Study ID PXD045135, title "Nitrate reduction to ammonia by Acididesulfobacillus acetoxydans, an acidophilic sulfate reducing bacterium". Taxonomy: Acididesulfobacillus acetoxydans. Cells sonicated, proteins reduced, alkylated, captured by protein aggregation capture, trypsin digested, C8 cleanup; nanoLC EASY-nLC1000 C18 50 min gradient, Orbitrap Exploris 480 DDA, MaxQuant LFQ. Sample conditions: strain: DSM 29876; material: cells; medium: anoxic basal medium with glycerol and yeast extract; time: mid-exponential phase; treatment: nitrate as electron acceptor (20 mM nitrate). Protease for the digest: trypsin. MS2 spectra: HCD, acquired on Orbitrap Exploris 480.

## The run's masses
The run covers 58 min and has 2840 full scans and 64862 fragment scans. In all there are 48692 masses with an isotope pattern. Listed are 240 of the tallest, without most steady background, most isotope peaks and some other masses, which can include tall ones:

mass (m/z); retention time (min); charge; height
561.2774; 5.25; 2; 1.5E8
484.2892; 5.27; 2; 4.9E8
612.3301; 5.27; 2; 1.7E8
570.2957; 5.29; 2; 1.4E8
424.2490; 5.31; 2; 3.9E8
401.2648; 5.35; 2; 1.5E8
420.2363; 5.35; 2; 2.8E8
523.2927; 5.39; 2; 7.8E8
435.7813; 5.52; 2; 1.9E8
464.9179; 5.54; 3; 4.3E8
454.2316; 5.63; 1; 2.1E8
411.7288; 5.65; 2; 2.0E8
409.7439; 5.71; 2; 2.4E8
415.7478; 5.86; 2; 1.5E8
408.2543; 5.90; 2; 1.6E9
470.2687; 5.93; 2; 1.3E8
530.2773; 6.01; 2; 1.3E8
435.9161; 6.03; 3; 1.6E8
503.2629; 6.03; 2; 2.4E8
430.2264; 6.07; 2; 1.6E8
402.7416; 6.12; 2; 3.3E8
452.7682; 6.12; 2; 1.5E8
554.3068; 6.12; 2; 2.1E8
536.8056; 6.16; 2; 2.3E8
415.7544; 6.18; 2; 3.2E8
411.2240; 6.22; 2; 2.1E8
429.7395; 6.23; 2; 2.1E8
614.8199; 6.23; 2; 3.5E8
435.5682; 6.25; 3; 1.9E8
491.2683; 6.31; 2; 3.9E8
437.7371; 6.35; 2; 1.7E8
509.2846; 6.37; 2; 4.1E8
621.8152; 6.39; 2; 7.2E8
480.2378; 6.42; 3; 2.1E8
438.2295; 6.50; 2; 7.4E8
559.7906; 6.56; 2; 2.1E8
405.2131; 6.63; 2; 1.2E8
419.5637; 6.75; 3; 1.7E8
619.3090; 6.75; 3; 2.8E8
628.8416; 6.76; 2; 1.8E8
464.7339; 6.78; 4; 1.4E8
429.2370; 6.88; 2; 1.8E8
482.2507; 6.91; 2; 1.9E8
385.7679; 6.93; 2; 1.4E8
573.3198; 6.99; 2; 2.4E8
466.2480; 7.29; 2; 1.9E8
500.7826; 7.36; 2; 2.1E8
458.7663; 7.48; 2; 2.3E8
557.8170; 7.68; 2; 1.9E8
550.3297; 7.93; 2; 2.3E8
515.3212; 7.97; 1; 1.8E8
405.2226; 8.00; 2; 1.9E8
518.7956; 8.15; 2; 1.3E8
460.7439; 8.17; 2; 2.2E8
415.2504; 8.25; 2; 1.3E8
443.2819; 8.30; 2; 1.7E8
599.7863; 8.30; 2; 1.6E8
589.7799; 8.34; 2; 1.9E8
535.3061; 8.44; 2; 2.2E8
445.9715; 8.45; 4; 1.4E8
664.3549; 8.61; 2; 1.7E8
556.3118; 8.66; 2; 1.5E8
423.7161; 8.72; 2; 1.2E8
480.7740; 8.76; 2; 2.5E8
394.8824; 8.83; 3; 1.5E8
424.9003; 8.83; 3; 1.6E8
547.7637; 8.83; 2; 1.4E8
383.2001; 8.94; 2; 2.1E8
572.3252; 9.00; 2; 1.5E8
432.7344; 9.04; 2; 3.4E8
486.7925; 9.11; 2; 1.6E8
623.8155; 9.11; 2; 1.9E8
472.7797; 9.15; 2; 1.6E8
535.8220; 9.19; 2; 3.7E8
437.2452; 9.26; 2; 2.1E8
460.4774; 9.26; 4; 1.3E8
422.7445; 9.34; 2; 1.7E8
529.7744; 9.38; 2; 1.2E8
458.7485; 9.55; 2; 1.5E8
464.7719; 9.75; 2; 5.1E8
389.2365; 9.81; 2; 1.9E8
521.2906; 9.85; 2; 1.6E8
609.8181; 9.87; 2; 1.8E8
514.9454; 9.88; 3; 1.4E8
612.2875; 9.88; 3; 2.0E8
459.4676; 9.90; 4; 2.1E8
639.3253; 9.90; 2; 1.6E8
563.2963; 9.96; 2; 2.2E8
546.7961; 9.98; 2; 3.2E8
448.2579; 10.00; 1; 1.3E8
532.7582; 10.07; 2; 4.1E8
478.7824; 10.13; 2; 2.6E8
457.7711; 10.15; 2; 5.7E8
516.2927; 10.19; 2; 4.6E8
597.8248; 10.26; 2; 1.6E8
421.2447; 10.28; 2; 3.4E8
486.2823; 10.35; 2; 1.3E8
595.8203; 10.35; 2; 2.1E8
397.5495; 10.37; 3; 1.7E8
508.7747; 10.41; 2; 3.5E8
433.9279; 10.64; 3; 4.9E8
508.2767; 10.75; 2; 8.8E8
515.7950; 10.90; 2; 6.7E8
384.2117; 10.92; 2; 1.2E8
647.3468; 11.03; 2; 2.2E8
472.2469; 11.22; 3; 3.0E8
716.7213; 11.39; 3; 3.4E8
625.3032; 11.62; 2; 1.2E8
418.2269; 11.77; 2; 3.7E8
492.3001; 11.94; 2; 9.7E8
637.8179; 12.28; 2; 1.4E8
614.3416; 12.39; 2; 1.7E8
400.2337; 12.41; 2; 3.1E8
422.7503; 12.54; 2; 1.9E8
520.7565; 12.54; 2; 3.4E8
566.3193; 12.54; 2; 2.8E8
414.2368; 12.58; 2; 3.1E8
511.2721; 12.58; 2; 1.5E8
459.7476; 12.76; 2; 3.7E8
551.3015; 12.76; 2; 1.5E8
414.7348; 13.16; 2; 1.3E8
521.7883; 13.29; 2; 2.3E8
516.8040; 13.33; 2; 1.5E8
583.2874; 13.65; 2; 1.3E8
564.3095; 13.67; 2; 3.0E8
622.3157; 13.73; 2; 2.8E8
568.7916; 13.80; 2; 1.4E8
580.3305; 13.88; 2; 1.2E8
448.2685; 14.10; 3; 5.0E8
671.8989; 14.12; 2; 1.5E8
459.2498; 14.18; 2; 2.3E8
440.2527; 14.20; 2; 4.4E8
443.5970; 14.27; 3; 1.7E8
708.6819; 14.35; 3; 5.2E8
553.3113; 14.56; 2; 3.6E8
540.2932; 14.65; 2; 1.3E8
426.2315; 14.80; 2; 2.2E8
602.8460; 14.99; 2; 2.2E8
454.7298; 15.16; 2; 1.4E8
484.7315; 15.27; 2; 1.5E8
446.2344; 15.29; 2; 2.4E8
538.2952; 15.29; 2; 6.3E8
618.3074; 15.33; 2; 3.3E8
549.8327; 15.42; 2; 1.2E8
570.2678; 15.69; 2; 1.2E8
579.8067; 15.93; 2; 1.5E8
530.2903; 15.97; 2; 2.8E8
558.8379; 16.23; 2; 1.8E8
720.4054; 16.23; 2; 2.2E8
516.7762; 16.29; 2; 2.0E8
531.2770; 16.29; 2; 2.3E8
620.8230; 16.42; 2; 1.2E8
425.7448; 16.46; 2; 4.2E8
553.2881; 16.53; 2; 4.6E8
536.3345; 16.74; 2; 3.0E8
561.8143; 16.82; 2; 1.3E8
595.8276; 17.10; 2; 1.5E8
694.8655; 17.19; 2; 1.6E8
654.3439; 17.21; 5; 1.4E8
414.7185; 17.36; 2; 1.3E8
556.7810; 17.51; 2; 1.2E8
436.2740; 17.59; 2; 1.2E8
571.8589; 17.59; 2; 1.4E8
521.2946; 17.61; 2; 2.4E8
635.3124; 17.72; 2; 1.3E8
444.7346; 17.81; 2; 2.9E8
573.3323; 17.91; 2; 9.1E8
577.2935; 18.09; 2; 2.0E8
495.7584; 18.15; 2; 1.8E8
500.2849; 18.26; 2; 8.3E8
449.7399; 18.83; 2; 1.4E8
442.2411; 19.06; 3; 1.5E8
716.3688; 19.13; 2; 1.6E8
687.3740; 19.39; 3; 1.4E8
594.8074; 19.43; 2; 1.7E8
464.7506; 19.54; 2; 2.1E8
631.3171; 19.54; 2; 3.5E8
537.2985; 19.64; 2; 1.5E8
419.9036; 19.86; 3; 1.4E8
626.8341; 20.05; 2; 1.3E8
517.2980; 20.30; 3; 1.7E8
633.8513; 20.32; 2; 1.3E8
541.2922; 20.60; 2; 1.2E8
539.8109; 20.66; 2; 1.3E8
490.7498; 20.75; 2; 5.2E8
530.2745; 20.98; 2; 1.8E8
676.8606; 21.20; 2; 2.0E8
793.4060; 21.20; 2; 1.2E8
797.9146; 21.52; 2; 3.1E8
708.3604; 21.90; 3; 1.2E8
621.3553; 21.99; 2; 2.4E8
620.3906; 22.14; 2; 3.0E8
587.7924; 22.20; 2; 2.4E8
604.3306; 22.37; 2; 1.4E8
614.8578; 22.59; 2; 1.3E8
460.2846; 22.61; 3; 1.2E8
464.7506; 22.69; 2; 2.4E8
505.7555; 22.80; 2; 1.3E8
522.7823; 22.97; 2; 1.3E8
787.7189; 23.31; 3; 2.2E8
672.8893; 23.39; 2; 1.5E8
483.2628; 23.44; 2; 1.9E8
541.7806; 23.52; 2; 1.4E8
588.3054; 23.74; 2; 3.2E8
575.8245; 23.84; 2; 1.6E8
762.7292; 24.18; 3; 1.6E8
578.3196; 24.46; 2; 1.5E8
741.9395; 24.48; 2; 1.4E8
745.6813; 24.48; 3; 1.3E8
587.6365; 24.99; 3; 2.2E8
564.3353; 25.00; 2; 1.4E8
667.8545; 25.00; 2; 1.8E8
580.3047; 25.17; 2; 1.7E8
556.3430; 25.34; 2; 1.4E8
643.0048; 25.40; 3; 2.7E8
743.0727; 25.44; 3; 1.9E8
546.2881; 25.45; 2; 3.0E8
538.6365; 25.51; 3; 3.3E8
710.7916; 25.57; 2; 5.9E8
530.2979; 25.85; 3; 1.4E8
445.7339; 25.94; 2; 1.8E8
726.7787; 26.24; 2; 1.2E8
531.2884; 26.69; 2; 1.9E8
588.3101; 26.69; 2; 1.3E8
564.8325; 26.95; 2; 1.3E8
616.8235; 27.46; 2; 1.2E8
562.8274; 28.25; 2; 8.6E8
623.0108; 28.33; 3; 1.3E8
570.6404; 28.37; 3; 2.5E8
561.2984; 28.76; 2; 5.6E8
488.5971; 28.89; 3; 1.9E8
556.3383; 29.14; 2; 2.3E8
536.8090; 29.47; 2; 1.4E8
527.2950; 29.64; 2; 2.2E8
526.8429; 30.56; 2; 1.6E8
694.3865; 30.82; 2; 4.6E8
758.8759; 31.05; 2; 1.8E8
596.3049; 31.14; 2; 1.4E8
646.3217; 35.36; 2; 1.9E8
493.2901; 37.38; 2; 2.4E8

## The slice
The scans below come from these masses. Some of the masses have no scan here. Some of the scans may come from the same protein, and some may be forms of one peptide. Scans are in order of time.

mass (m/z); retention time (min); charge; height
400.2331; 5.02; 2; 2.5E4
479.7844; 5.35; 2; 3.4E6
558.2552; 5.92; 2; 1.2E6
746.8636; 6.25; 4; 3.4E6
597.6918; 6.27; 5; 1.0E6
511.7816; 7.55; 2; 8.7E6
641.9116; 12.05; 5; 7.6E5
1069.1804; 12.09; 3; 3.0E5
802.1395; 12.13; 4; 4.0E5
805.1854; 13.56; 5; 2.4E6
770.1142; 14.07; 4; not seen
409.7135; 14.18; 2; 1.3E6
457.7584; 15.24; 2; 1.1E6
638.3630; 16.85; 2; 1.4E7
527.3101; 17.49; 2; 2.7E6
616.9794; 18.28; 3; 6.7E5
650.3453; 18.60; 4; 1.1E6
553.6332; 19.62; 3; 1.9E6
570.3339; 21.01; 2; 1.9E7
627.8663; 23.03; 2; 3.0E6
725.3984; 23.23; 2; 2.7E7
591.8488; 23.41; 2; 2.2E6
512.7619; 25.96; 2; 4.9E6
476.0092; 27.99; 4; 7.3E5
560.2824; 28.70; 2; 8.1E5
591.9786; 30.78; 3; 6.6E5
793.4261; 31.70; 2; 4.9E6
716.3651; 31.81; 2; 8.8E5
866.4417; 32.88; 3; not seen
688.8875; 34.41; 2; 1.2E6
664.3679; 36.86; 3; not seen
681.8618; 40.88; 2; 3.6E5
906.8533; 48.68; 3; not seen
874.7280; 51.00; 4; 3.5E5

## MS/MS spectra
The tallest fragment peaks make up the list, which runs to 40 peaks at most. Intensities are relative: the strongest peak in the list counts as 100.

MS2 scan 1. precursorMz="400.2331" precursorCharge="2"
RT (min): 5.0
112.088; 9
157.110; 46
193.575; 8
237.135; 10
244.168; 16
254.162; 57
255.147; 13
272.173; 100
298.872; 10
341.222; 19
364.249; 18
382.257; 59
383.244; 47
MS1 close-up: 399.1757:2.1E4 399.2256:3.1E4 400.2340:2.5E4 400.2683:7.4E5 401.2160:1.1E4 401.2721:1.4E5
Fragment assignments: nothing assigned
Peptide: no confident match

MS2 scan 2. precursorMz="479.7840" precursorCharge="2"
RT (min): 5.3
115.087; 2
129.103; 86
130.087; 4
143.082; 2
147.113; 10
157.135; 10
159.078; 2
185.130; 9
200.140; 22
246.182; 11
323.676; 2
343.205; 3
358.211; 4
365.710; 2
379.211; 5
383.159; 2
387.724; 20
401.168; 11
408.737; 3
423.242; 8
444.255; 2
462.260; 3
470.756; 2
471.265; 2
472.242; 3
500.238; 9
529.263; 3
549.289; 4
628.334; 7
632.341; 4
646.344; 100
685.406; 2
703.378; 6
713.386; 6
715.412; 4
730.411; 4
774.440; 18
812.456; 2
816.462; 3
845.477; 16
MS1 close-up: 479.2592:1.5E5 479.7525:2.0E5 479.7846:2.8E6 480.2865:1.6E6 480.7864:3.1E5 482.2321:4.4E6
Fragment assignments: 147.113 y1, 246.182 y2, 462.260 y4, 549.289 y5, 646.344 y6, 323.676 y6^2, 774.440 y7, 387.724 y7^2, 845.477 y8, 423.242 y8^2, 185.130 b2, 713.386 b7, 812.456 b8, 129.103 y1-18, 130.087 y1-17, 628.334 y6-18, 379.211 y7-17^2, 157.135 a2, 200.140 AK internal, 401.168 PSSE internal, 500.238 PSSEV internal
Peptide: IAKPSSEVK, 99%
Protein: RQC P-site tRNA stabilizing factor (rqcP, A0A8S0WVV9)

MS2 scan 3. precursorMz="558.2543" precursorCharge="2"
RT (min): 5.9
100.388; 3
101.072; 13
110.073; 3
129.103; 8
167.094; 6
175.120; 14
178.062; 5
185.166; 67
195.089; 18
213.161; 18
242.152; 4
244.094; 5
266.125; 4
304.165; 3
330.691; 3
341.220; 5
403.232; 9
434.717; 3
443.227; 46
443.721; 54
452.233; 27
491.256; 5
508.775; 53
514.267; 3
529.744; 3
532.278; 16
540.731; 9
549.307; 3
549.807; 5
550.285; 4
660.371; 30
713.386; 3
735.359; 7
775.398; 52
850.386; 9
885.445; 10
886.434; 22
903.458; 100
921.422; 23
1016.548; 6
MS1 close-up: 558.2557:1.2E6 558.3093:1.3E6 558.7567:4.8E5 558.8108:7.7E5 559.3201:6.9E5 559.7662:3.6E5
Fragment assignments: 175.120 y1, 735.359 y6, 850.386 y7, 921.422 y8, 529.744 y9^2, 195.089 b2, 266.125 b3, 167.094 a2, 110.073 immonium H
Peptide: GHADNAFNNR, 90%
Protein: Ribonuclease H (rnhA, A0A8S0W4J3)
Another precursor seems to contribute: VIQDKEVER/2 at m/z 558.31, with 213.161 b2, 304.165 y2, 341.220 b3, 403.232 y3, 532.278 y4, 660.371 y5, 713.386 b6, 775.398 y6, 903.458 y7, 1016.548 y8

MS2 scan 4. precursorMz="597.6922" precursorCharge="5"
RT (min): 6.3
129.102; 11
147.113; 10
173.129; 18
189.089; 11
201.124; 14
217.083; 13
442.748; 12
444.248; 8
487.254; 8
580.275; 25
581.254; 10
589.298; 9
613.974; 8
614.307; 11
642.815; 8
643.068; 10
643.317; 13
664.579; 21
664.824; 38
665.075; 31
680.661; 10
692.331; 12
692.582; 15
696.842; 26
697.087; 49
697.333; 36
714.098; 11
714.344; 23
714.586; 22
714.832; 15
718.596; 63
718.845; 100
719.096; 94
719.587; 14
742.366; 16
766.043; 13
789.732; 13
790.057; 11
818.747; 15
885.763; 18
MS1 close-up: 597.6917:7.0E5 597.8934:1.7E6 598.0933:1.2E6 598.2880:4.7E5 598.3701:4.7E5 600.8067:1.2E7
Fragment assignments: 147.113 y1, 444.248 y4, 442.748 y9^2, 613.974 y19^3, 680.661 y21^3, 742.366 y23^3, 766.043 y24^3, 789.732 y25^3, 818.747 y26^3, 885.763 y28^3, 201.124 b2, 129.102 y1-18, 664.824 b15-18^2, 173.129 a2, 614.307 y19^3 iso1
Peptide: ISESNSAAGKAEGSGRPAEDGESAGPKPAEK, 90%
Protein: PRC-barrel domain protein (DEACI_1394, A0A8S0XBC6)

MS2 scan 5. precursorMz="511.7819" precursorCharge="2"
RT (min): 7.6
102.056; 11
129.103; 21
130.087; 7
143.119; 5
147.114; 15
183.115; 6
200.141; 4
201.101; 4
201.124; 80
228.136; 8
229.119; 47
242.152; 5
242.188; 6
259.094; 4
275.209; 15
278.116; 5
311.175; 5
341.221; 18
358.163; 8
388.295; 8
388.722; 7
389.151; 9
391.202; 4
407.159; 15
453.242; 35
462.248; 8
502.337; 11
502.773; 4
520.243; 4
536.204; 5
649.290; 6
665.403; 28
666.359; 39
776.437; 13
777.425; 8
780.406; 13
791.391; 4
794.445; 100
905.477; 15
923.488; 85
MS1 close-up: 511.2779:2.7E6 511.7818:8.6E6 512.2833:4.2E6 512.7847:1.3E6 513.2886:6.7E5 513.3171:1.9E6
Fragment assignments: 147.114 y1, 275.209 y2, 388.295 y3, 502.337 y4, 665.403 y5, 794.445 y6, 923.488 y7, 462.248 y7^2, 229.119 b2, 358.163 b3, 129.103 y1-18, 130.087 y1-17, 776.437 y6-18, 777.425 y6-17, 388.722 y6-18^2, 905.477 y7-18, 453.242 y7-18^2, 201.124 a2, 502.773 precursor-18^2, 200.141 NL-28 internal, 228.136 NL internal, 242.188 LK internal, 259.094 EE internal, 278.116 YN internal, 389.151 EYN-18 internal, 391.202 YNL internal, 407.159 EYN internal, 520.243 EYNL internal, 536.204 EEYN internal, 102.056 immonium E
Peptide: VEEYNLKK, 99%
Protein: Isocitrate dehydrogenase [NADP] (DEACI_0879, A0A8S0XVD0)
Another precursor seems to contribute: AGLNPNNPPK/2 at m/z 511.28, with 242.152 b3, 341.221 y3, 666.359 y6, 780.406 y7

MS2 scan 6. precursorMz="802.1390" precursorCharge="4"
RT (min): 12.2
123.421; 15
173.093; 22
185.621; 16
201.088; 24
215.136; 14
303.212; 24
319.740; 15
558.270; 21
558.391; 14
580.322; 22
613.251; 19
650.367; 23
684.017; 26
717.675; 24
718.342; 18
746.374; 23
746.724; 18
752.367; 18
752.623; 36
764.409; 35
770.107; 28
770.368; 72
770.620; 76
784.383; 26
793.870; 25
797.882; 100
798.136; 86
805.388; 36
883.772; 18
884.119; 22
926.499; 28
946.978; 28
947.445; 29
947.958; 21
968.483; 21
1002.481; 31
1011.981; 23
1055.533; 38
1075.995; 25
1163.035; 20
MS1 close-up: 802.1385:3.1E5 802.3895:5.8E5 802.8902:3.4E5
Fragment assignments: 303.212 y2, 650.367 y5, 764.409 y6, 968.483 y8, 1055.533 y9, 805.388 y14^2, 684.017 y19^3, 784.383 y22^3, 1002.481 y29^3, 201.088 b2, 558.270 b6, 947.445 b20^2, 1075.995 b22^2, 717.675 b22^3, 613.251 b13-18^2, 173.093 a2, 797.882 precursor-17^4, 798.136 precursor-17^4 iso1
Peptide: AEGSGRPAEDGESAGPKPAEKESGFNAFERK, 90%
Protein: PRC-barrel domain protein (DEACI_1394, A0A8S0XBC6)

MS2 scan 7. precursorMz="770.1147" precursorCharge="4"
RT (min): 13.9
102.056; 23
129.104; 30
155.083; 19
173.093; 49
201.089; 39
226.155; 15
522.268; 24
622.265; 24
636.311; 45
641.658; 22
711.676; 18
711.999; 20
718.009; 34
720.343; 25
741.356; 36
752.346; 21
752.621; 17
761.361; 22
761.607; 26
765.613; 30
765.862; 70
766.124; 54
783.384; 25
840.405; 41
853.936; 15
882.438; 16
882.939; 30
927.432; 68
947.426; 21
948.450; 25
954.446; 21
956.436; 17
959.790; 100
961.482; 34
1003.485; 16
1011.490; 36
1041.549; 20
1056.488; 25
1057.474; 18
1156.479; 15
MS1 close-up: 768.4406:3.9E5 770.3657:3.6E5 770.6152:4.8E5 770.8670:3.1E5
Relative to scan 6, the neutral mass is about 128.10 Da lighter. Shared peaks include scan 6's b2 and b20^2. Moved by the same mass, divided by the ion's charge: scan 6's y5 to 522.268 (y4 here), y6 to 636.311 (y5 here), y8 to 840.405 (y7 here), y9 to 927.432 (y8 here), y14^2 to 741.356 (y13^2 here).
Fragment assignments: 522.268 y4, 636.311 y5, 783.384 y6, 840.405 y7, 927.432 y8, 1056.488 y9, 741.356 y13^2, 853.936 y15^2, 882.438 y16^2, 961.482 y18^2, 959.790 y28^3, 201.089 b2, 1156.479 b12, 622.265 b13^2, 947.426 b20^2, 1011.490 b21^2, 173.093 a2, 765.613 precursor-18^4, 765.862 precursor-17^4, 155.083 GP internal, 226.155 PK internal, 102.056 immonium E, 882.939 y16^2 iso1
Peptide: AEGSGRPAEDGESAGPKPAEKESGFNAFER, 90%
Protein: PRC-barrel domain protein (DEACI_1394, A0A8S0XBC6)

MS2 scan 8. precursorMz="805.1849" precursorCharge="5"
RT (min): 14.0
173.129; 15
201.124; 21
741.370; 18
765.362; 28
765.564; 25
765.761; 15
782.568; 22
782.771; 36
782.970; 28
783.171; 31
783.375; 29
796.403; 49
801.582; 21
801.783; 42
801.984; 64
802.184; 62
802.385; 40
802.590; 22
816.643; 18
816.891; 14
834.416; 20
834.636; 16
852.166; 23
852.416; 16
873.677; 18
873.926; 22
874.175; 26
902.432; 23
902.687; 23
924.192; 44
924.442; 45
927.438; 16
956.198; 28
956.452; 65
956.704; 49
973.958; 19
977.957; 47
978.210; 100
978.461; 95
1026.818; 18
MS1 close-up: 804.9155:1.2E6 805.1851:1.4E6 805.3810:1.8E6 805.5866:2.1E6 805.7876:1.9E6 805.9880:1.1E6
Fragment assignments: 783.375 y6, 927.438 y8, 782.568 y39^5, 201.124 b2, 765.362 y6-18, 796.403 y14-18^2, 873.926 y16-17^2, 977.957 b21-17^2, 173.129 a2, 801.582 precursor-18^5, 801.783 precursor-17^5, 782.771 y39^5 iso1, 782.970 y39^5 iso2, 783.171 y39^5 iso3, 801.984 precursor-17^5 iso1, 802.184 precursor-17^5 iso2, 802.385 precursor-17^5 iso3, 978.461 b21-17^2 iso1
Peptide: ISESNSAAGKAEGSGRPAEDGESAGPKPAEKESGFNAFER, 60%
Protein: PRC-barrel domain protein (DEACI_1394, A0A8S0XBC6), if the peptide is right

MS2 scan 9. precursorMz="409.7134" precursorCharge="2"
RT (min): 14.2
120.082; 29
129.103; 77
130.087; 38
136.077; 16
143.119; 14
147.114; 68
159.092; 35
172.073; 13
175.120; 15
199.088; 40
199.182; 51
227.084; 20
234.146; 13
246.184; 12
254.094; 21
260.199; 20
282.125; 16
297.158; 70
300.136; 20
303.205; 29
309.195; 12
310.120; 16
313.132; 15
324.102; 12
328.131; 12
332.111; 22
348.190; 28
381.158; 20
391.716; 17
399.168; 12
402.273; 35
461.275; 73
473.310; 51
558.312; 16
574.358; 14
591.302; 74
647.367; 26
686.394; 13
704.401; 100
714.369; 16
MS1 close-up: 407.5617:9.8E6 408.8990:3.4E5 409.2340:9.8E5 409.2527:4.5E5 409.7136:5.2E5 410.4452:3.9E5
Fragment assignments: 147.114 y1, 234.146 y2, 348.190 y3, 461.275 y4, 172.073 b2, 129.103 y1-18, 130.087 y1-17, 159.092 immonium W
Peptide: NGWLNSK, 99%
Protein: Ribonuclease H (rnhA, A0A8S0W4J3)

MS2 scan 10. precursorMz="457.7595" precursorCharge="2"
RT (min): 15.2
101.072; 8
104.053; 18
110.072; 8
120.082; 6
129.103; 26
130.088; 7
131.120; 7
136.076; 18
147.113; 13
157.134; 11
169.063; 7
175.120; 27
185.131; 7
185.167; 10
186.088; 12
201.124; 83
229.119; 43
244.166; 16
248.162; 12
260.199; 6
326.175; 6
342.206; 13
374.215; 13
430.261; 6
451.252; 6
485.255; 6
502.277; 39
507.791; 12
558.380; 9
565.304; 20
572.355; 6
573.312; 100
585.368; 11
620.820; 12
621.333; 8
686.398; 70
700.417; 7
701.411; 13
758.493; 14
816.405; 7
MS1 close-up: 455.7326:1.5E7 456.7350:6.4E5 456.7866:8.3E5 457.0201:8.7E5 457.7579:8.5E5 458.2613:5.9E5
Fragment assignments: 175.120 y1, 374.215 y3, 502.277 y4, 573.312 y5, 686.398 y6, 229.119 b2, 342.206 b3, 485.255 y4-17, 201.124 a2, 157.134 LA-28 internal, 185.131 LA internal, 101.072 immonium Q
Peptide: DLLAQAQR, 99%
Protein: Ribonuclease H (rnhA, A0A8S0W4J3)

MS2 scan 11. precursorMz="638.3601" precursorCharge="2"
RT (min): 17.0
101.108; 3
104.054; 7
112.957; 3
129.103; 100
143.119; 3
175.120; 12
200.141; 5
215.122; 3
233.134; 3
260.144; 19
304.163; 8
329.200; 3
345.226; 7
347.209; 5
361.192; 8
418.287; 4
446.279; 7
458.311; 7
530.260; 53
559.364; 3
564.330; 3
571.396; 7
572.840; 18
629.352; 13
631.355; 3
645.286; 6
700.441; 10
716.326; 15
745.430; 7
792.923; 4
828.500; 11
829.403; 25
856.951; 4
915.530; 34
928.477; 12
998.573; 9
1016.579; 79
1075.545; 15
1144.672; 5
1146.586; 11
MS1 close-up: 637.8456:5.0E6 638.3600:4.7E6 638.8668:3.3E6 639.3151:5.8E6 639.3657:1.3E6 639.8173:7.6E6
Fragment assignments: 175.120 y1, 345.226 y3, 458.311 y4, 571.396 y5, 700.441 y6, 828.500 y7, 915.530 y8, 1016.579 y9, 1144.672 y10, 572.840 y10^2, 260.144 b2, 361.192 b3, 998.573 y9-18, 564.330 y10-17^2, 629.352 precursor-18^2, 101.108 immonium K, 104.054 immonium M
Peptide: MKTSQEIIGLR, 99%
Protein: PRC-barrel domain protein (DEACI_1394, A0A8S0XBC6)

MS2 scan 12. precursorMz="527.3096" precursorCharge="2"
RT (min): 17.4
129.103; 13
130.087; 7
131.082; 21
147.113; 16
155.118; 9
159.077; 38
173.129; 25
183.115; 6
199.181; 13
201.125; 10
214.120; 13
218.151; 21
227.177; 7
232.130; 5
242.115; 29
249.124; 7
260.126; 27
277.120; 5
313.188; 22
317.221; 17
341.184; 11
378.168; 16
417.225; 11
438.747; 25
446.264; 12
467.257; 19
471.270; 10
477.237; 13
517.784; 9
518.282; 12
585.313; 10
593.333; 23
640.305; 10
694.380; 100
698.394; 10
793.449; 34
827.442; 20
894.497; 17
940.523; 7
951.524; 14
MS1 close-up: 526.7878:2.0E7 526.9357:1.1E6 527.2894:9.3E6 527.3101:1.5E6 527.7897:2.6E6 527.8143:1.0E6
Fragment assignments: 471.270 y4, 585.313 y5, 698.394 y6, 827.442 y7, 940.523 y8, 227.177 b2, 199.181 a2
Peptide: ILEINPQAR, 90%
Protein: Dinucleotide-utilizing enzyme possibly involved in molybdopterin or thiamin biosynthesis (DEACI_2556, A0A8S0XC64)
Another precursor seems to contribute: TGTVTFEVAK/2 at m/z 526.79, with 147.113 y1, 159.077 b2, 218.151 y2, 260.126 b3, 317.221 y3, 446.264 y4, 593.333 y5, 694.380 y6, 793.449 y7, 894.497 y8, 951.524 y9

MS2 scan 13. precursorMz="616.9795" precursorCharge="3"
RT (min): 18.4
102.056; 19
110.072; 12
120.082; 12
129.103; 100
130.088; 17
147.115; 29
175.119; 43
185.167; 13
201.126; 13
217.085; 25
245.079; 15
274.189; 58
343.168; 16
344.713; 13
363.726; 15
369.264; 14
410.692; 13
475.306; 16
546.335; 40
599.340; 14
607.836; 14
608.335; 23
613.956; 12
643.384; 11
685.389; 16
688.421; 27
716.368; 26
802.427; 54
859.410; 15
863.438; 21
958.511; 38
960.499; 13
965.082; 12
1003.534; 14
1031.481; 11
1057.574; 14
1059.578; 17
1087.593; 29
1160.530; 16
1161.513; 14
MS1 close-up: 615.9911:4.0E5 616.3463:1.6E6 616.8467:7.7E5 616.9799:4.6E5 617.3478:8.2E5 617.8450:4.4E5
Fragment assignments: 147.115 y1, 475.306 y4, 546.335 y5, 688.421 y7, 344.713 y7^2, 802.427 y15^2, 245.079 b2, 1031.481 b9, 1160.530 b10, 129.103 y1-18, 130.088 y1-17, 217.085 a2, 343.168 AEAA internal, 102.056 immonium E
Peptide: DETEDRITAEAAAATRK via the M+1 peak, 90%
Protein: Isocitrate dehydrogenase [NADP] (DEACI_0879, A0A8S0XVD0)

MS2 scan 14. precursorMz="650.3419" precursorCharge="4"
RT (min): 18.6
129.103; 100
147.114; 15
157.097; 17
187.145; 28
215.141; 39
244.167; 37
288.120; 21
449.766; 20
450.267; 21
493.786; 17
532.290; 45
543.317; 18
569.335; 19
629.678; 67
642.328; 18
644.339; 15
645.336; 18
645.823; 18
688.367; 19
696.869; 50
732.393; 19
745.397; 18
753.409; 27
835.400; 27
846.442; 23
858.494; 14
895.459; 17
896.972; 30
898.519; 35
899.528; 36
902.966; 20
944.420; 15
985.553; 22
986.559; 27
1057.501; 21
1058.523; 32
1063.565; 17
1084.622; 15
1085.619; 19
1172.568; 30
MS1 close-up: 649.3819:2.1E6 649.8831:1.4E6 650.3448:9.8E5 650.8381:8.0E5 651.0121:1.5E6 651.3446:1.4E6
Fragment assignments: 835.400 y7, 745.397 b14-18^2, 645.823 precursor-18^4
Peptide: DGTFVQVGKPHEIVKQPADDYVR, 55%
Protein: Quaternary amine transport ATP-binding protein (DEACI_1613, A0A8S0X7M8), if the peptide is right
Another precursor seems to contribute: KNYYYPDLPK/2 at m/z 650.84, with 147.114 y1, 244.167 y2, 732.393 y6, 895.459 y7, 944.420 b7, 1057.501 b8, 1058.523 y8, 1172.568 y9

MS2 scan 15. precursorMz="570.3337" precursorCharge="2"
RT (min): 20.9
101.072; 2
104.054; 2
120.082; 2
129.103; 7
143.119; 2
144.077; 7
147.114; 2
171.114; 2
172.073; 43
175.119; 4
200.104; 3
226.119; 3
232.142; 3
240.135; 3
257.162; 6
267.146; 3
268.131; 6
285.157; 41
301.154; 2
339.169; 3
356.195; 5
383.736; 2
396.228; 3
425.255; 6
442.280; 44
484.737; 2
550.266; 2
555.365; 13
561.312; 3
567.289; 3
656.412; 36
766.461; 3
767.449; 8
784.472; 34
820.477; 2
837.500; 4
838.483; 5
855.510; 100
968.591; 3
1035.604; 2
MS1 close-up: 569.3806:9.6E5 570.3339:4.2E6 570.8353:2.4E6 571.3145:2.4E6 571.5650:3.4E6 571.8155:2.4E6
Fragment assignments: 175.119 y1, 232.142 y2, 442.280 y4, 555.365 y5, 656.412 y6, 784.472 y7, 855.510 y8, 968.591 y9, 172.073 b2, 285.157 b3, 356.195 b4, 425.255 y4-17, 766.461 y7-18, 767.449 y7-17, 383.736 y7-18^2, 837.500 y8-18, 838.483 y8-17, 267.146 b3-18, 268.131 b3-17, 339.169 b4-17, 567.289 b6-18, 144.077 a2, 257.162 a3, 143.119 GI-28 internal, 171.114 GI internal, 200.104 AQ internal, 301.154 AQT internal, 101.072 immonium Q
Peptide: NGIAQTIPLGR, 99%
Protein: 3-oxoacyl-[acyl-carrier-protein] reductase (DEACI_0864, A0A8S0Y015)

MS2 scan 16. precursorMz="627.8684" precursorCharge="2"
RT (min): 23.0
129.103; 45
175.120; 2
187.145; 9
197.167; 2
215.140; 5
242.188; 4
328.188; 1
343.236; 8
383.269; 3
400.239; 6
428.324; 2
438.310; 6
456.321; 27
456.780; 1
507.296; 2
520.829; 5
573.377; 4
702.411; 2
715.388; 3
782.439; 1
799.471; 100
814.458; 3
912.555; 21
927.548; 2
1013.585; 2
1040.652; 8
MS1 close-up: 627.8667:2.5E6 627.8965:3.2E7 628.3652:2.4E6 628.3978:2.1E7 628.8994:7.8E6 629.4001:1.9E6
Fragment assignments: 175.120 y1, 715.388 y7, 814.458 y8, 927.548 y9, 328.188 b3
Peptide: VDILVNNAGIAR, 90%
Protein: 3-oxoacyl-[acyl-carrier-protein] reductase (DEACI_0864, A0A8S0Y015)
Another precursor seems to contribute: TLKIPEATIIR/2 at m/z 627.90, with 215.140 b2, 343.236 b3, 456.321 b4, 573.377 y5, 799.471 y7, 912.555 y8, 1040.652 y9

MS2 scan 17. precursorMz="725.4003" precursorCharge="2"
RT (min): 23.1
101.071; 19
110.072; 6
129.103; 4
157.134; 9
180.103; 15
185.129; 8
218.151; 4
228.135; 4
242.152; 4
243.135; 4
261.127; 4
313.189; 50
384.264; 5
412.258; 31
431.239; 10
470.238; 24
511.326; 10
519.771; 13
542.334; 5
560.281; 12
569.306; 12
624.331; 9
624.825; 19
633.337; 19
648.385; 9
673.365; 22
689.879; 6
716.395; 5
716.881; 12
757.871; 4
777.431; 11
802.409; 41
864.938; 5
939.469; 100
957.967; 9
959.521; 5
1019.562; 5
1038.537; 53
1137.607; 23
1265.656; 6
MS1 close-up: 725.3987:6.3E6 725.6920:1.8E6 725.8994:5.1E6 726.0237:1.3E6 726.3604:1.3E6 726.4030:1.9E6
Fragment assignments: 431.239 y5, 560.281 y6, 673.365 y7, 802.409 y8, 939.469 y9, 470.238 y9^2, 1038.537 y10, 519.771 y10^2, 1137.607 y11, 569.306 y11^2, 1265.656 y12, 633.337 y12^2, 689.879 y13^2, 185.129 b2, 313.189 b3, 412.258 b4, 511.326 b5, 648.385 b6, 777.431 b7, 1019.562 b9, 624.331 y12-18^2, 624.825 y12-17^2, 157.134 a2, 384.264 a4, 716.395 precursor-18^2, 716.881 precursor-17^2, 228.135 QV internal, 242.152 LQ internal, 243.135 EI internal, 101.071 immonium Q, 110.072 immonium H
Peptide: ALQVVHEIEAAGGR, 99%
Protein: 3-oxoacyl-[acyl-carrier-protein] reductase (DEACI_0864, A0A8S0Y015)

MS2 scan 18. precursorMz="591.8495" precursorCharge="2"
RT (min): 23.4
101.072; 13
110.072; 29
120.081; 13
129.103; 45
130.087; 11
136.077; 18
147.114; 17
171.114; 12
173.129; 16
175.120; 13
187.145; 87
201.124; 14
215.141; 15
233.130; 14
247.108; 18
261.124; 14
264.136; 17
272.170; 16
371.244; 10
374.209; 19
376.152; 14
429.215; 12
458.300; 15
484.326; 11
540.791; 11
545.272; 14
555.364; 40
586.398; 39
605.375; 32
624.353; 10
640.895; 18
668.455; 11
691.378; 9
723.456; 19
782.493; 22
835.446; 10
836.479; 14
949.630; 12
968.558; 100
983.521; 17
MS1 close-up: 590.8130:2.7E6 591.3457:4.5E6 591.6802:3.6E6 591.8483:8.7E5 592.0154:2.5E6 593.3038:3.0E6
Fragment assignments: 175.120 y1, 272.170 y2, 371.244 y3, 484.326 y4, 555.364 y5, 668.455 y6, 782.493 y7, 968.558 y9, 215.141 b2, 187.145 a2
Peptide: TIGENIAIVPR, 99%
Protein: Quaternary amine transport ATP-binding protein (DEACI_1146, A0A8S0VW89)

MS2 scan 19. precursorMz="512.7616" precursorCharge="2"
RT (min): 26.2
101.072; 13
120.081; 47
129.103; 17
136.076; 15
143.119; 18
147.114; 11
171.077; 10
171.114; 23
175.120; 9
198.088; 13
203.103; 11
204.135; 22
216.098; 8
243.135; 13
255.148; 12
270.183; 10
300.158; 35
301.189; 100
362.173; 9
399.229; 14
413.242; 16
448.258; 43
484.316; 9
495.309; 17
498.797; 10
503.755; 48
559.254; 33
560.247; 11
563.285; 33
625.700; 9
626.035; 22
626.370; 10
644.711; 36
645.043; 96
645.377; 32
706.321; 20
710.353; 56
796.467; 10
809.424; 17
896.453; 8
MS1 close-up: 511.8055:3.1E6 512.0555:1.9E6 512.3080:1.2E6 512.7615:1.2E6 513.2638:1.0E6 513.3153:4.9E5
Fragment assignments: 147.114 y1, 204.135 y2, 301.189 y3, 448.258 y4, 563.285 y5, 710.353 y6, 809.424 y7, 896.453 y8, 216.098 b2, 129.103 y1-18, 198.088 b2-18, 559.254 b5-18, 706.321 b6-18, 101.072 a1, 503.755 precursor-18^2, 362.173 VFD internal, 120.081 immonium F
Peptide: QSVFDFPGK, 99%
Protein: Isocitrate dehydrogenase [NADP] (DEACI_0879, A0A8S0XVD0)

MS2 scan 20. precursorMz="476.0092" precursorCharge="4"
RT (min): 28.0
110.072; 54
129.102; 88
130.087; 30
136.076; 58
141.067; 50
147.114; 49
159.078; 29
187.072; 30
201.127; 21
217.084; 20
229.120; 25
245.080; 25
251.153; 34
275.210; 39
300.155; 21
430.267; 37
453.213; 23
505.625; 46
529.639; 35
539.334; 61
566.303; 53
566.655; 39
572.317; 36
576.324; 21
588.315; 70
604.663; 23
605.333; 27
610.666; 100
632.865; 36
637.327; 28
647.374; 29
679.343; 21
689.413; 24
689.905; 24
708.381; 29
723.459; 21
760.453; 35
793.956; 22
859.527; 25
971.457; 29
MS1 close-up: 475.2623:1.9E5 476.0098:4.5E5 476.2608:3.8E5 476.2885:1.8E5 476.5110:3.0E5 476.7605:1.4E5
Fragment assignments: 147.114 y1, 275.210 y2, 647.374 y5, 760.453 y6, 859.527 y7, 430.267 y7^2, 576.324 y9^2, 632.865 y10^2, 689.413 y11^2, 505.625 y12^3, 572.317 y14^3, 610.666 y15^3, 187.072 b2, 129.102 y1-18, 130.087 y1-17, 159.078 a2, 201.127 EV-28 internal, 217.084 DE-28 internal, 229.120 EV internal, 245.080 DE internal, 251.153 HL internal, 110.072 immonium H, 136.076 immonium Y
Peptide: ADEAHLLYEVLKDEKK, 99%
Protein: RQC P-site tRNA stabilizing factor (rqcP, A0A8S0WVV9)

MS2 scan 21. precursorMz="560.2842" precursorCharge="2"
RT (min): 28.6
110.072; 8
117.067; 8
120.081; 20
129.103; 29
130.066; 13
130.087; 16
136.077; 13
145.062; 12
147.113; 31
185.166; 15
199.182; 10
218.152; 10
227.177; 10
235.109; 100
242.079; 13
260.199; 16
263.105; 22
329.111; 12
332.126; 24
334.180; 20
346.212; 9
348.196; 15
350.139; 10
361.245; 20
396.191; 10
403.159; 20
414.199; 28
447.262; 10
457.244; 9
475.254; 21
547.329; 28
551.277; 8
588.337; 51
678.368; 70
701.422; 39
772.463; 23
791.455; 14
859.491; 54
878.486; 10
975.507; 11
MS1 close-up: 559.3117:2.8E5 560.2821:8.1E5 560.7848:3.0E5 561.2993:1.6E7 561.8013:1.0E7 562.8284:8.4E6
Fragment assignments: 147.113 y1, 260.199 y2, 361.245 y3, 547.329 y4, 678.368 y5, 791.455 y6, 878.486 y7, 975.507 y8, 145.062 b2, 242.079 b3, 329.111 b4, 129.103 y1-18, 130.087 y1-17, 117.067 a2, 551.277 precursor-18^2
Peptide: GSD[Dehydrated]SIMWTLK, 85%
Protein: Adenylyl-sulfate reductase (DEACI_0464, A0A8S0Y1R2)

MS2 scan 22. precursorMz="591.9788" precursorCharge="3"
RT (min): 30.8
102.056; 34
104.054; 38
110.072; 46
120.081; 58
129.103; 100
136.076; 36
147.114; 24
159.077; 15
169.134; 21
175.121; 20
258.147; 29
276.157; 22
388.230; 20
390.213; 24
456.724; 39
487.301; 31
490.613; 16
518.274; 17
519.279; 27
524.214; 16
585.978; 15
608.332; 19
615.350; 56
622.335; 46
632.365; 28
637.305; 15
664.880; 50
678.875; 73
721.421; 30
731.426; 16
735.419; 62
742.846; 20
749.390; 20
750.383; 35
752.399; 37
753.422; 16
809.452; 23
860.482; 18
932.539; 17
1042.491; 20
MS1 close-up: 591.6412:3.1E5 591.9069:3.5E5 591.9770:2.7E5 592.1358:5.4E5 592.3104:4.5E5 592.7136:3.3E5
Fragment assignments: 147.114 y1, 276.157 y2, 519.279 y4, 632.365 y5, 731.426 y6, 860.482 y7, 524.214 b5, 637.305 b6, 750.383 b7, 1042.491 b9, 749.390 b13^2, 129.103 y1-18, 258.147 y2-18, 159.077 a2, 585.978 precursor-17^3, 102.056 immonium E, 110.072 immonium H, 136.076 immonium Y
Peptide: ADEAHLLYEVLKDEK via the M+1 peak, 99%
Protein: RQC P-site tRNA stabilizing factor (rqcP, A0A8S0WVV9)

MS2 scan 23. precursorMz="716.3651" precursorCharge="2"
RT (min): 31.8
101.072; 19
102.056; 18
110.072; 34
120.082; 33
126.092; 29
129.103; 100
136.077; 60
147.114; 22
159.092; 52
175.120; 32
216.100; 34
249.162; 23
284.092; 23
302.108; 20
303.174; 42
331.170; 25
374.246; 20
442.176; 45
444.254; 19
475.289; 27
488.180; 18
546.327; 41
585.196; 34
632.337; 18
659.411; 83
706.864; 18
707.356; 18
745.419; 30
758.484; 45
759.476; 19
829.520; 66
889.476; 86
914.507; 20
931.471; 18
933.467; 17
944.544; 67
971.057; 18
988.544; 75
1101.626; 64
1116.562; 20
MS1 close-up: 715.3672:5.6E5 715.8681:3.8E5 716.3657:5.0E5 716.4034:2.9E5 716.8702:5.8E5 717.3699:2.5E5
Fragment assignments: 147.114 y1, 374.246 y3, 475.289 y4, 546.327 y5, 659.411 y6, 758.484 y7, 829.520 y8, 944.544 y9, 488.180 b4, 129.103 y1-18, 284.092 b3-18, 585.196 b5-18, 102.056 a1, 707.356 precursor-18^2, 159.092 immonium W
Peptide: EGDWDAVLATNLK, 99%
Protein: 3-oxoacyl-[acyl-carrier-protein] reductase (DEACI_0864, A0A8S0Y015)

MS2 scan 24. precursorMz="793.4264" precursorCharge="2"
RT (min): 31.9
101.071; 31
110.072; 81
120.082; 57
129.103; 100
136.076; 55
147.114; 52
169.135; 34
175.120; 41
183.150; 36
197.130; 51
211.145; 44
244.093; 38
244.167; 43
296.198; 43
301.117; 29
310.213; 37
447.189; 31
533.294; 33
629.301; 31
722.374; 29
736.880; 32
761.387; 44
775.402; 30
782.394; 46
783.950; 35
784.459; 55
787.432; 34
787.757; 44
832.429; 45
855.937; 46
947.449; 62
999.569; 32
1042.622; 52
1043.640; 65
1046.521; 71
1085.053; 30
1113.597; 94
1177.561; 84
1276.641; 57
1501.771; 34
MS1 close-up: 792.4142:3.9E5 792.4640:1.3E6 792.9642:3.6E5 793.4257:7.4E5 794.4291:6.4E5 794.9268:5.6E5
Fragment assignments: 147.114 y1, 761.387 y7, 832.429 y8, 947.449 y9, 1046.521 y10, 1177.561 y11, 1276.641 y12, 736.880 y14^2, 211.145 b2, 310.213 b3, 129.103 y1-18, 183.150 a2, 296.198 PVV internal
Peptide: IPVVMVDAPLTGMDK, 99%
Protein: ABC transporter periplasmic binding domain protein (DEACI_0588, A0A8S0WE90)

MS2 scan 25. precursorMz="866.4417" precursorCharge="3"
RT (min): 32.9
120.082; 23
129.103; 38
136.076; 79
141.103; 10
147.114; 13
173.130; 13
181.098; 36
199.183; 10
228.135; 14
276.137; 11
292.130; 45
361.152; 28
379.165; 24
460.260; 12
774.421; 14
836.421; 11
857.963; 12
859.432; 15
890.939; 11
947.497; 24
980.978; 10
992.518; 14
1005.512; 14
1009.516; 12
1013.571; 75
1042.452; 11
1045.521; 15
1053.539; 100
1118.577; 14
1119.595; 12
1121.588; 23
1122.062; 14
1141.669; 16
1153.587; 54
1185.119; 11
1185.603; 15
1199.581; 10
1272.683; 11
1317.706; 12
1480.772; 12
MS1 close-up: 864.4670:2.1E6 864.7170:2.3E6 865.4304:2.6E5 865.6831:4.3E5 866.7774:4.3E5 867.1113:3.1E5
Fragment assignments: 147.114 y1, 1118.577 y10, 1317.706 y12, 1480.772 y13, 890.939 y16^2, 947.497 y17^2, 1053.539 y19^2, 1153.587 y21^2, 292.130 b2, 379.165 b3, 129.103 y1-18, 361.152 b3-18, 228.135 LGG internal, 136.076 immonium Y
Peptide: YQSLPDLGGWYAKNTGNTEELLK, 90%
Protein: ABC transporter periplasmic binding domain protein (DEACI_0588, A0A8S0WE90)

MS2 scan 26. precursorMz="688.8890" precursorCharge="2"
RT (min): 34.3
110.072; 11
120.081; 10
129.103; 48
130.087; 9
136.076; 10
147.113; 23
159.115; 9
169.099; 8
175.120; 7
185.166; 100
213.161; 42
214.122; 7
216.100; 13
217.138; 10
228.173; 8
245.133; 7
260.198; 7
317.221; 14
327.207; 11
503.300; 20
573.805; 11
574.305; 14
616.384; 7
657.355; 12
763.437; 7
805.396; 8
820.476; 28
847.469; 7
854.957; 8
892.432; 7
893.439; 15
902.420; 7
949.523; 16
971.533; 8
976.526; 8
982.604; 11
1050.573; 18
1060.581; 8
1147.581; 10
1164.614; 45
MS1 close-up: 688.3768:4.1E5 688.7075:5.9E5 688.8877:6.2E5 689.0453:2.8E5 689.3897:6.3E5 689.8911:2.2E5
Fragment assignments: 147.113 y1, 317.221 y3, 503.300 y4, 616.384 y5, 820.476 y7, 949.523 y8, 1050.573 y9, 1164.614 y10, 213.161 b2, 327.207 b3, 129.103 y1-18, 130.087 y1-17, 228.173 y2-18, 1147.581 y10-17, 573.805 y10-18^2, 185.166 a2, 214.122 VN internal, 216.100 NT internal, 120.081 immonium F, 574.305 y10-18^2 iso1
Peptide: IVNTEGFLWAVK, 99%
Protein: Isocitrate dehydrogenase [NADP] (DEACI_0879, A0A8S0XVD0)

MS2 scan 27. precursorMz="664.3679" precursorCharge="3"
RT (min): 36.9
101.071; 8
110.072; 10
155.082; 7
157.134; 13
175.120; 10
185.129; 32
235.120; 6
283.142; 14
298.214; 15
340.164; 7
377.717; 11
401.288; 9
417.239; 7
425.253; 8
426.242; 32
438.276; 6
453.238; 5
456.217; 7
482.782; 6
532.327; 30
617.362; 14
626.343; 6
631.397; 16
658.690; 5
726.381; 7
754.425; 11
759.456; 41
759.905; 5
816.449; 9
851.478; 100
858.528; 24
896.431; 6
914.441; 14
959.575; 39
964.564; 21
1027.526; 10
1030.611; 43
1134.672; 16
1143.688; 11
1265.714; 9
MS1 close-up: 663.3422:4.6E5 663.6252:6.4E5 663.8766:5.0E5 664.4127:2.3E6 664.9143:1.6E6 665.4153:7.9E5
Fragment assignments: nothing assigned
Peptide: no reliable match
A peptide near this m/z would explain some peaks: IAIATVQVPFLR/2 at m/z 664.41, with 175.120 y1, 185.129 b2, 298.214 b3, 532.327 y4, 631.397 y5, 759.456 y6, 1030.611 y9, 1143.688 y10

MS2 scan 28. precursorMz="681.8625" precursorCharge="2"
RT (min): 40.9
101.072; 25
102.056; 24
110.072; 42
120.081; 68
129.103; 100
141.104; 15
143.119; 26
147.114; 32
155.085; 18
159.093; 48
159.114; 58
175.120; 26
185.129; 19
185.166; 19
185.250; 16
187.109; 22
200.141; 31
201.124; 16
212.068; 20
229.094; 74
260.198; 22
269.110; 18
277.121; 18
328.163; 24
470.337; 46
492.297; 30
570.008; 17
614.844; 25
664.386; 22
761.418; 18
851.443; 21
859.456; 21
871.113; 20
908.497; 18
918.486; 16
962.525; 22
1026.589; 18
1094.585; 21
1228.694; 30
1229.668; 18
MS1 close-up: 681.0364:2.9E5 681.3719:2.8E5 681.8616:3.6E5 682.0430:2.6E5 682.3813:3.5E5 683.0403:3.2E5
Fragment assignments: nothing assigned
Peptide: none found

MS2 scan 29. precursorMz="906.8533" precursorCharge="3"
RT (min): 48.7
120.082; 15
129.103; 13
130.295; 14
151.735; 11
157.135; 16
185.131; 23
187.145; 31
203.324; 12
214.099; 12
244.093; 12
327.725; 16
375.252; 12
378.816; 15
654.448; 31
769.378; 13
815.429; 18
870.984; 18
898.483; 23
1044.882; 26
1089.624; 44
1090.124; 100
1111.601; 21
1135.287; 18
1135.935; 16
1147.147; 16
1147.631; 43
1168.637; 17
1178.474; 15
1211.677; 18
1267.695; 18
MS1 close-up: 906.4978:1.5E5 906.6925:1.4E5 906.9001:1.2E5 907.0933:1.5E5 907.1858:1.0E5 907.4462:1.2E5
Fragment assignments: 654.448 y5, 327.725 y5^2, 870.984 y15^2, 1089.624 y19^2, 1147.147 y20^2, 1267.695 y22^2, 185.131 b2, 157.135 a2, 120.082 immonium F, 1090.124 y19^2 iso1
Peptide: ALLQDPNILLLDEPFSGLDPLIRR, 60%
Protein: Quaternary amine transport ATP-binding protein (DEACI_1613, A0A8S0X7M8), if the peptide is right

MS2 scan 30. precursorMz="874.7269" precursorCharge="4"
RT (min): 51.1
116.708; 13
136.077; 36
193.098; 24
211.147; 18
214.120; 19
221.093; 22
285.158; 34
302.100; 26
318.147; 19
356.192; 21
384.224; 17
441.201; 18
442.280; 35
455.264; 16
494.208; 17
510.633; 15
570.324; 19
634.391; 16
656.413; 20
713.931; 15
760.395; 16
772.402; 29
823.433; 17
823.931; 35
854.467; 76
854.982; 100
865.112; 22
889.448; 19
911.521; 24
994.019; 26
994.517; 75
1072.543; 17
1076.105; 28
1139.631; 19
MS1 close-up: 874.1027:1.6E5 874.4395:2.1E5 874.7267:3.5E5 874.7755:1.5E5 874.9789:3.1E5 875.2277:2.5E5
Fragment assignments: 442.280 y4, 656.413 y6, 570.324 y11^2, 854.467 y16^2, 214.120 b2, 285.158 b3, 384.224 b4, 455.264 b5, 772.402 b8, 318.147 PGY internal, 356.192 NAVA internal, 441.201 PDEV internal, 136.077 immonium Y
Peptide: VNAVAPGYILTDMTDILPDEVKNGIAQTIPLGR via the M+1 peak, 60%; VNAVAPGYILTDMTDILPDEVKN[Deamidated]GIAQTIPLGR, 25%
The 1 Da shift has two readings: isotope or deamidation.
Protein: 3-oxoacyl-[acyl-carrier-protein] reductase (DEACI_0864, A0A8S0Y015)

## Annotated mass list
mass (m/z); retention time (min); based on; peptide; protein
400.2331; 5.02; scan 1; unlabelled; -
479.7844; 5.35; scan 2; IAKPSSEVK; rqcP
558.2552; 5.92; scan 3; GHADNAFNNR; rnhA
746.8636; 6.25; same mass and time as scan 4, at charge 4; ISESNSAAGKAEGSGRPAEDGESAGPKPAEK; PRC-barrel domain protein (A0A8S0XBC6)
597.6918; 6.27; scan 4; ISESNSAAGKAEGSGRPAEDGESAGPKPAEK; PRC-barrel domain protein (A0A8S0XBC6)
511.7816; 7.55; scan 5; VEEYNLKK; Isocitrate dehydrogenase [NADP] (A0A8S0XVD0)
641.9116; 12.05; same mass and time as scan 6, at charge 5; AEGSGRPAEDGESAGPKPAEKESGFNAFERK; PRC-barrel domain protein (A0A8S0XBC6)
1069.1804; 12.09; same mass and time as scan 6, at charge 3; AEGSGRPAEDGESAGPKPAEKESGFNAFERK; PRC-barrel domain protein (A0A8S0XBC6)
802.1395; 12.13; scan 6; AEGSGRPAEDGESAGPKPAEKESGFNAFERK; PRC-barrel domain protein (A0A8S0XBC6)
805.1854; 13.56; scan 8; ISESNSAAGKAEGSGRPAEDGESAGPKPAEKESGFNAFER (uncertain); PRC-barrel domain protein (A0A8S0XBC6), if the peptide is right
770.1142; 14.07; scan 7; AEGSGRPAEDGESAGPKPAEKESGFNAFER; PRC-barrel domain protein (A0A8S0XBC6)
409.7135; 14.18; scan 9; NGWLNSK; rnhA
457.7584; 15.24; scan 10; DLLAQAQR; rnhA
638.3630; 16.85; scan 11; MKTSQEIIGLR; PRC-barrel domain protein (A0A8S0XBC6)
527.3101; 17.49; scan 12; ILEINPQAR; Dinucleotide-utilizing enzyme possibly involved in molybdopterin or thiamin biosynthesis (A0A8S0XC64)
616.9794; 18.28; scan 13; DETEDRITAEAAAATRK via the M+1 peak; Isocitrate dehydrogenase [NADP] (A0A8S0XVD0)
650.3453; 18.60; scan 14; DGTFVQVGKPHEIVKQPADDYVR (uncertain); Quaternary amine transport ATP-binding protein (A0A8S0X7M8), if the peptide is right
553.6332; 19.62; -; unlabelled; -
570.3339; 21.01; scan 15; NGIAQTIPLGR; 3-oxoacyl-[acyl-carrier-protein] reductase (A0A8S0Y015)
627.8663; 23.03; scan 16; VDILVNNAGIAR; 3-oxoacyl-[acyl-carrier-protein] reductase (A0A8S0Y015)
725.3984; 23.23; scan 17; ALQVVHEIEAAGGR; 3-oxoacyl-[acyl-carrier-protein] reductase (A0A8S0Y015)
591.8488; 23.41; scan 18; TIGENIAIVPR; Quaternary amine transport ATP-binding protein (A0A8S0VW89)
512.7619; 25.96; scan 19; QSVFDFPGK; Isocitrate dehydrogenase [NADP] (A0A8S0XVD0)
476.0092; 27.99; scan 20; ADEAHLLYEVLKDEKK; rqcP
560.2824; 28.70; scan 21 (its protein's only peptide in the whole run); GSD[Dehydrated]SIMWTLK; Adenylyl-sulfate reductase (A0A8S0Y1R2) (rests on one peptide)
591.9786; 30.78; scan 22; ADEAHLLYEVLKDEK via the M+1 peak; rqcP
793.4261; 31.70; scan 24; IPVVMVDAPLTGMDK; ABC transporter periplasmic binding domain protein (A0A8S0WE90)
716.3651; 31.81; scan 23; EGDWDAVLATNLK; 3-oxoacyl-[acyl-carrier-protein] reductase (A0A8S0Y015)
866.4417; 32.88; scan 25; YQSLPDLGGWYAKNTGNTEELLK; ABC transporter periplasmic binding domain protein (A0A8S0WE90)
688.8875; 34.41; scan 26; IVNTEGFLWAVK; Isocitrate dehydrogenase [NADP] (A0A8S0XVD0)
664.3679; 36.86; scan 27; unlabelled; -
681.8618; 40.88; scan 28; unlabelled; -
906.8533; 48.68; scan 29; ALLQDPNILLLDEPFSGLDPLIRR (uncertain); Quaternary amine transport ATP-binding protein (A0A8S0X7M8), if the peptide is right
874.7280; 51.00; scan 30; VNAVAPGYILTDMTDILPDEVKNGIAQTIPLGR via the M+1 peak (uncertain); 3-oxoacyl-[acyl-carrier-protein] reductase (A0A8S0Y015)

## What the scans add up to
- Scans 2, 20 and 22: 3 peptides of RQC P-site tRNA stabilizing factor (rqcP, A0A8S0WVV9). These scans cover residues 34-42 and 69-84 of its 94 residues.
- Scans 3, 9 and 10: 3 peptides of Ribonuclease H (rnhA, A0A8S0W4J3). These scans cover residues 89-95, 107-114 and 124-133 of its 150 residues.
- Scans 4, 6, 7 and 11: 4 peptides of PRC-barrel domain protein (DEACI_1394, A0A8S0XBC6). These scans cover residues 1-11 and 162-202 of its 253 residues. Scan 8 may belong here too.
- Scans 5, 13, 19 and 26: 4 peptides of Isocitrate dehydrogenase [NADP] (DEACI_0879, A0A8S0XVD0). These scans cover residues 50-66, 83-90, 166-174 and 384-395 of its 404 residues.
- Scans 15, 16, 17, 23 and 30: 5 peptides of 3-oxoacyl-[acyl-carrier-protein] reductase (DEACI_0864, A0A8S0Y015). These scans cover residues 43-56, 84-95, 104-116 and 180-212 of its 247 residues.
- Scans 24 and 25: 2 peptides of ABC transporter periplasmic binding domain protein (DEACI_0588, A0A8S0WE90). These scans cover residues 100-122 and 151-165 of its 370 residues.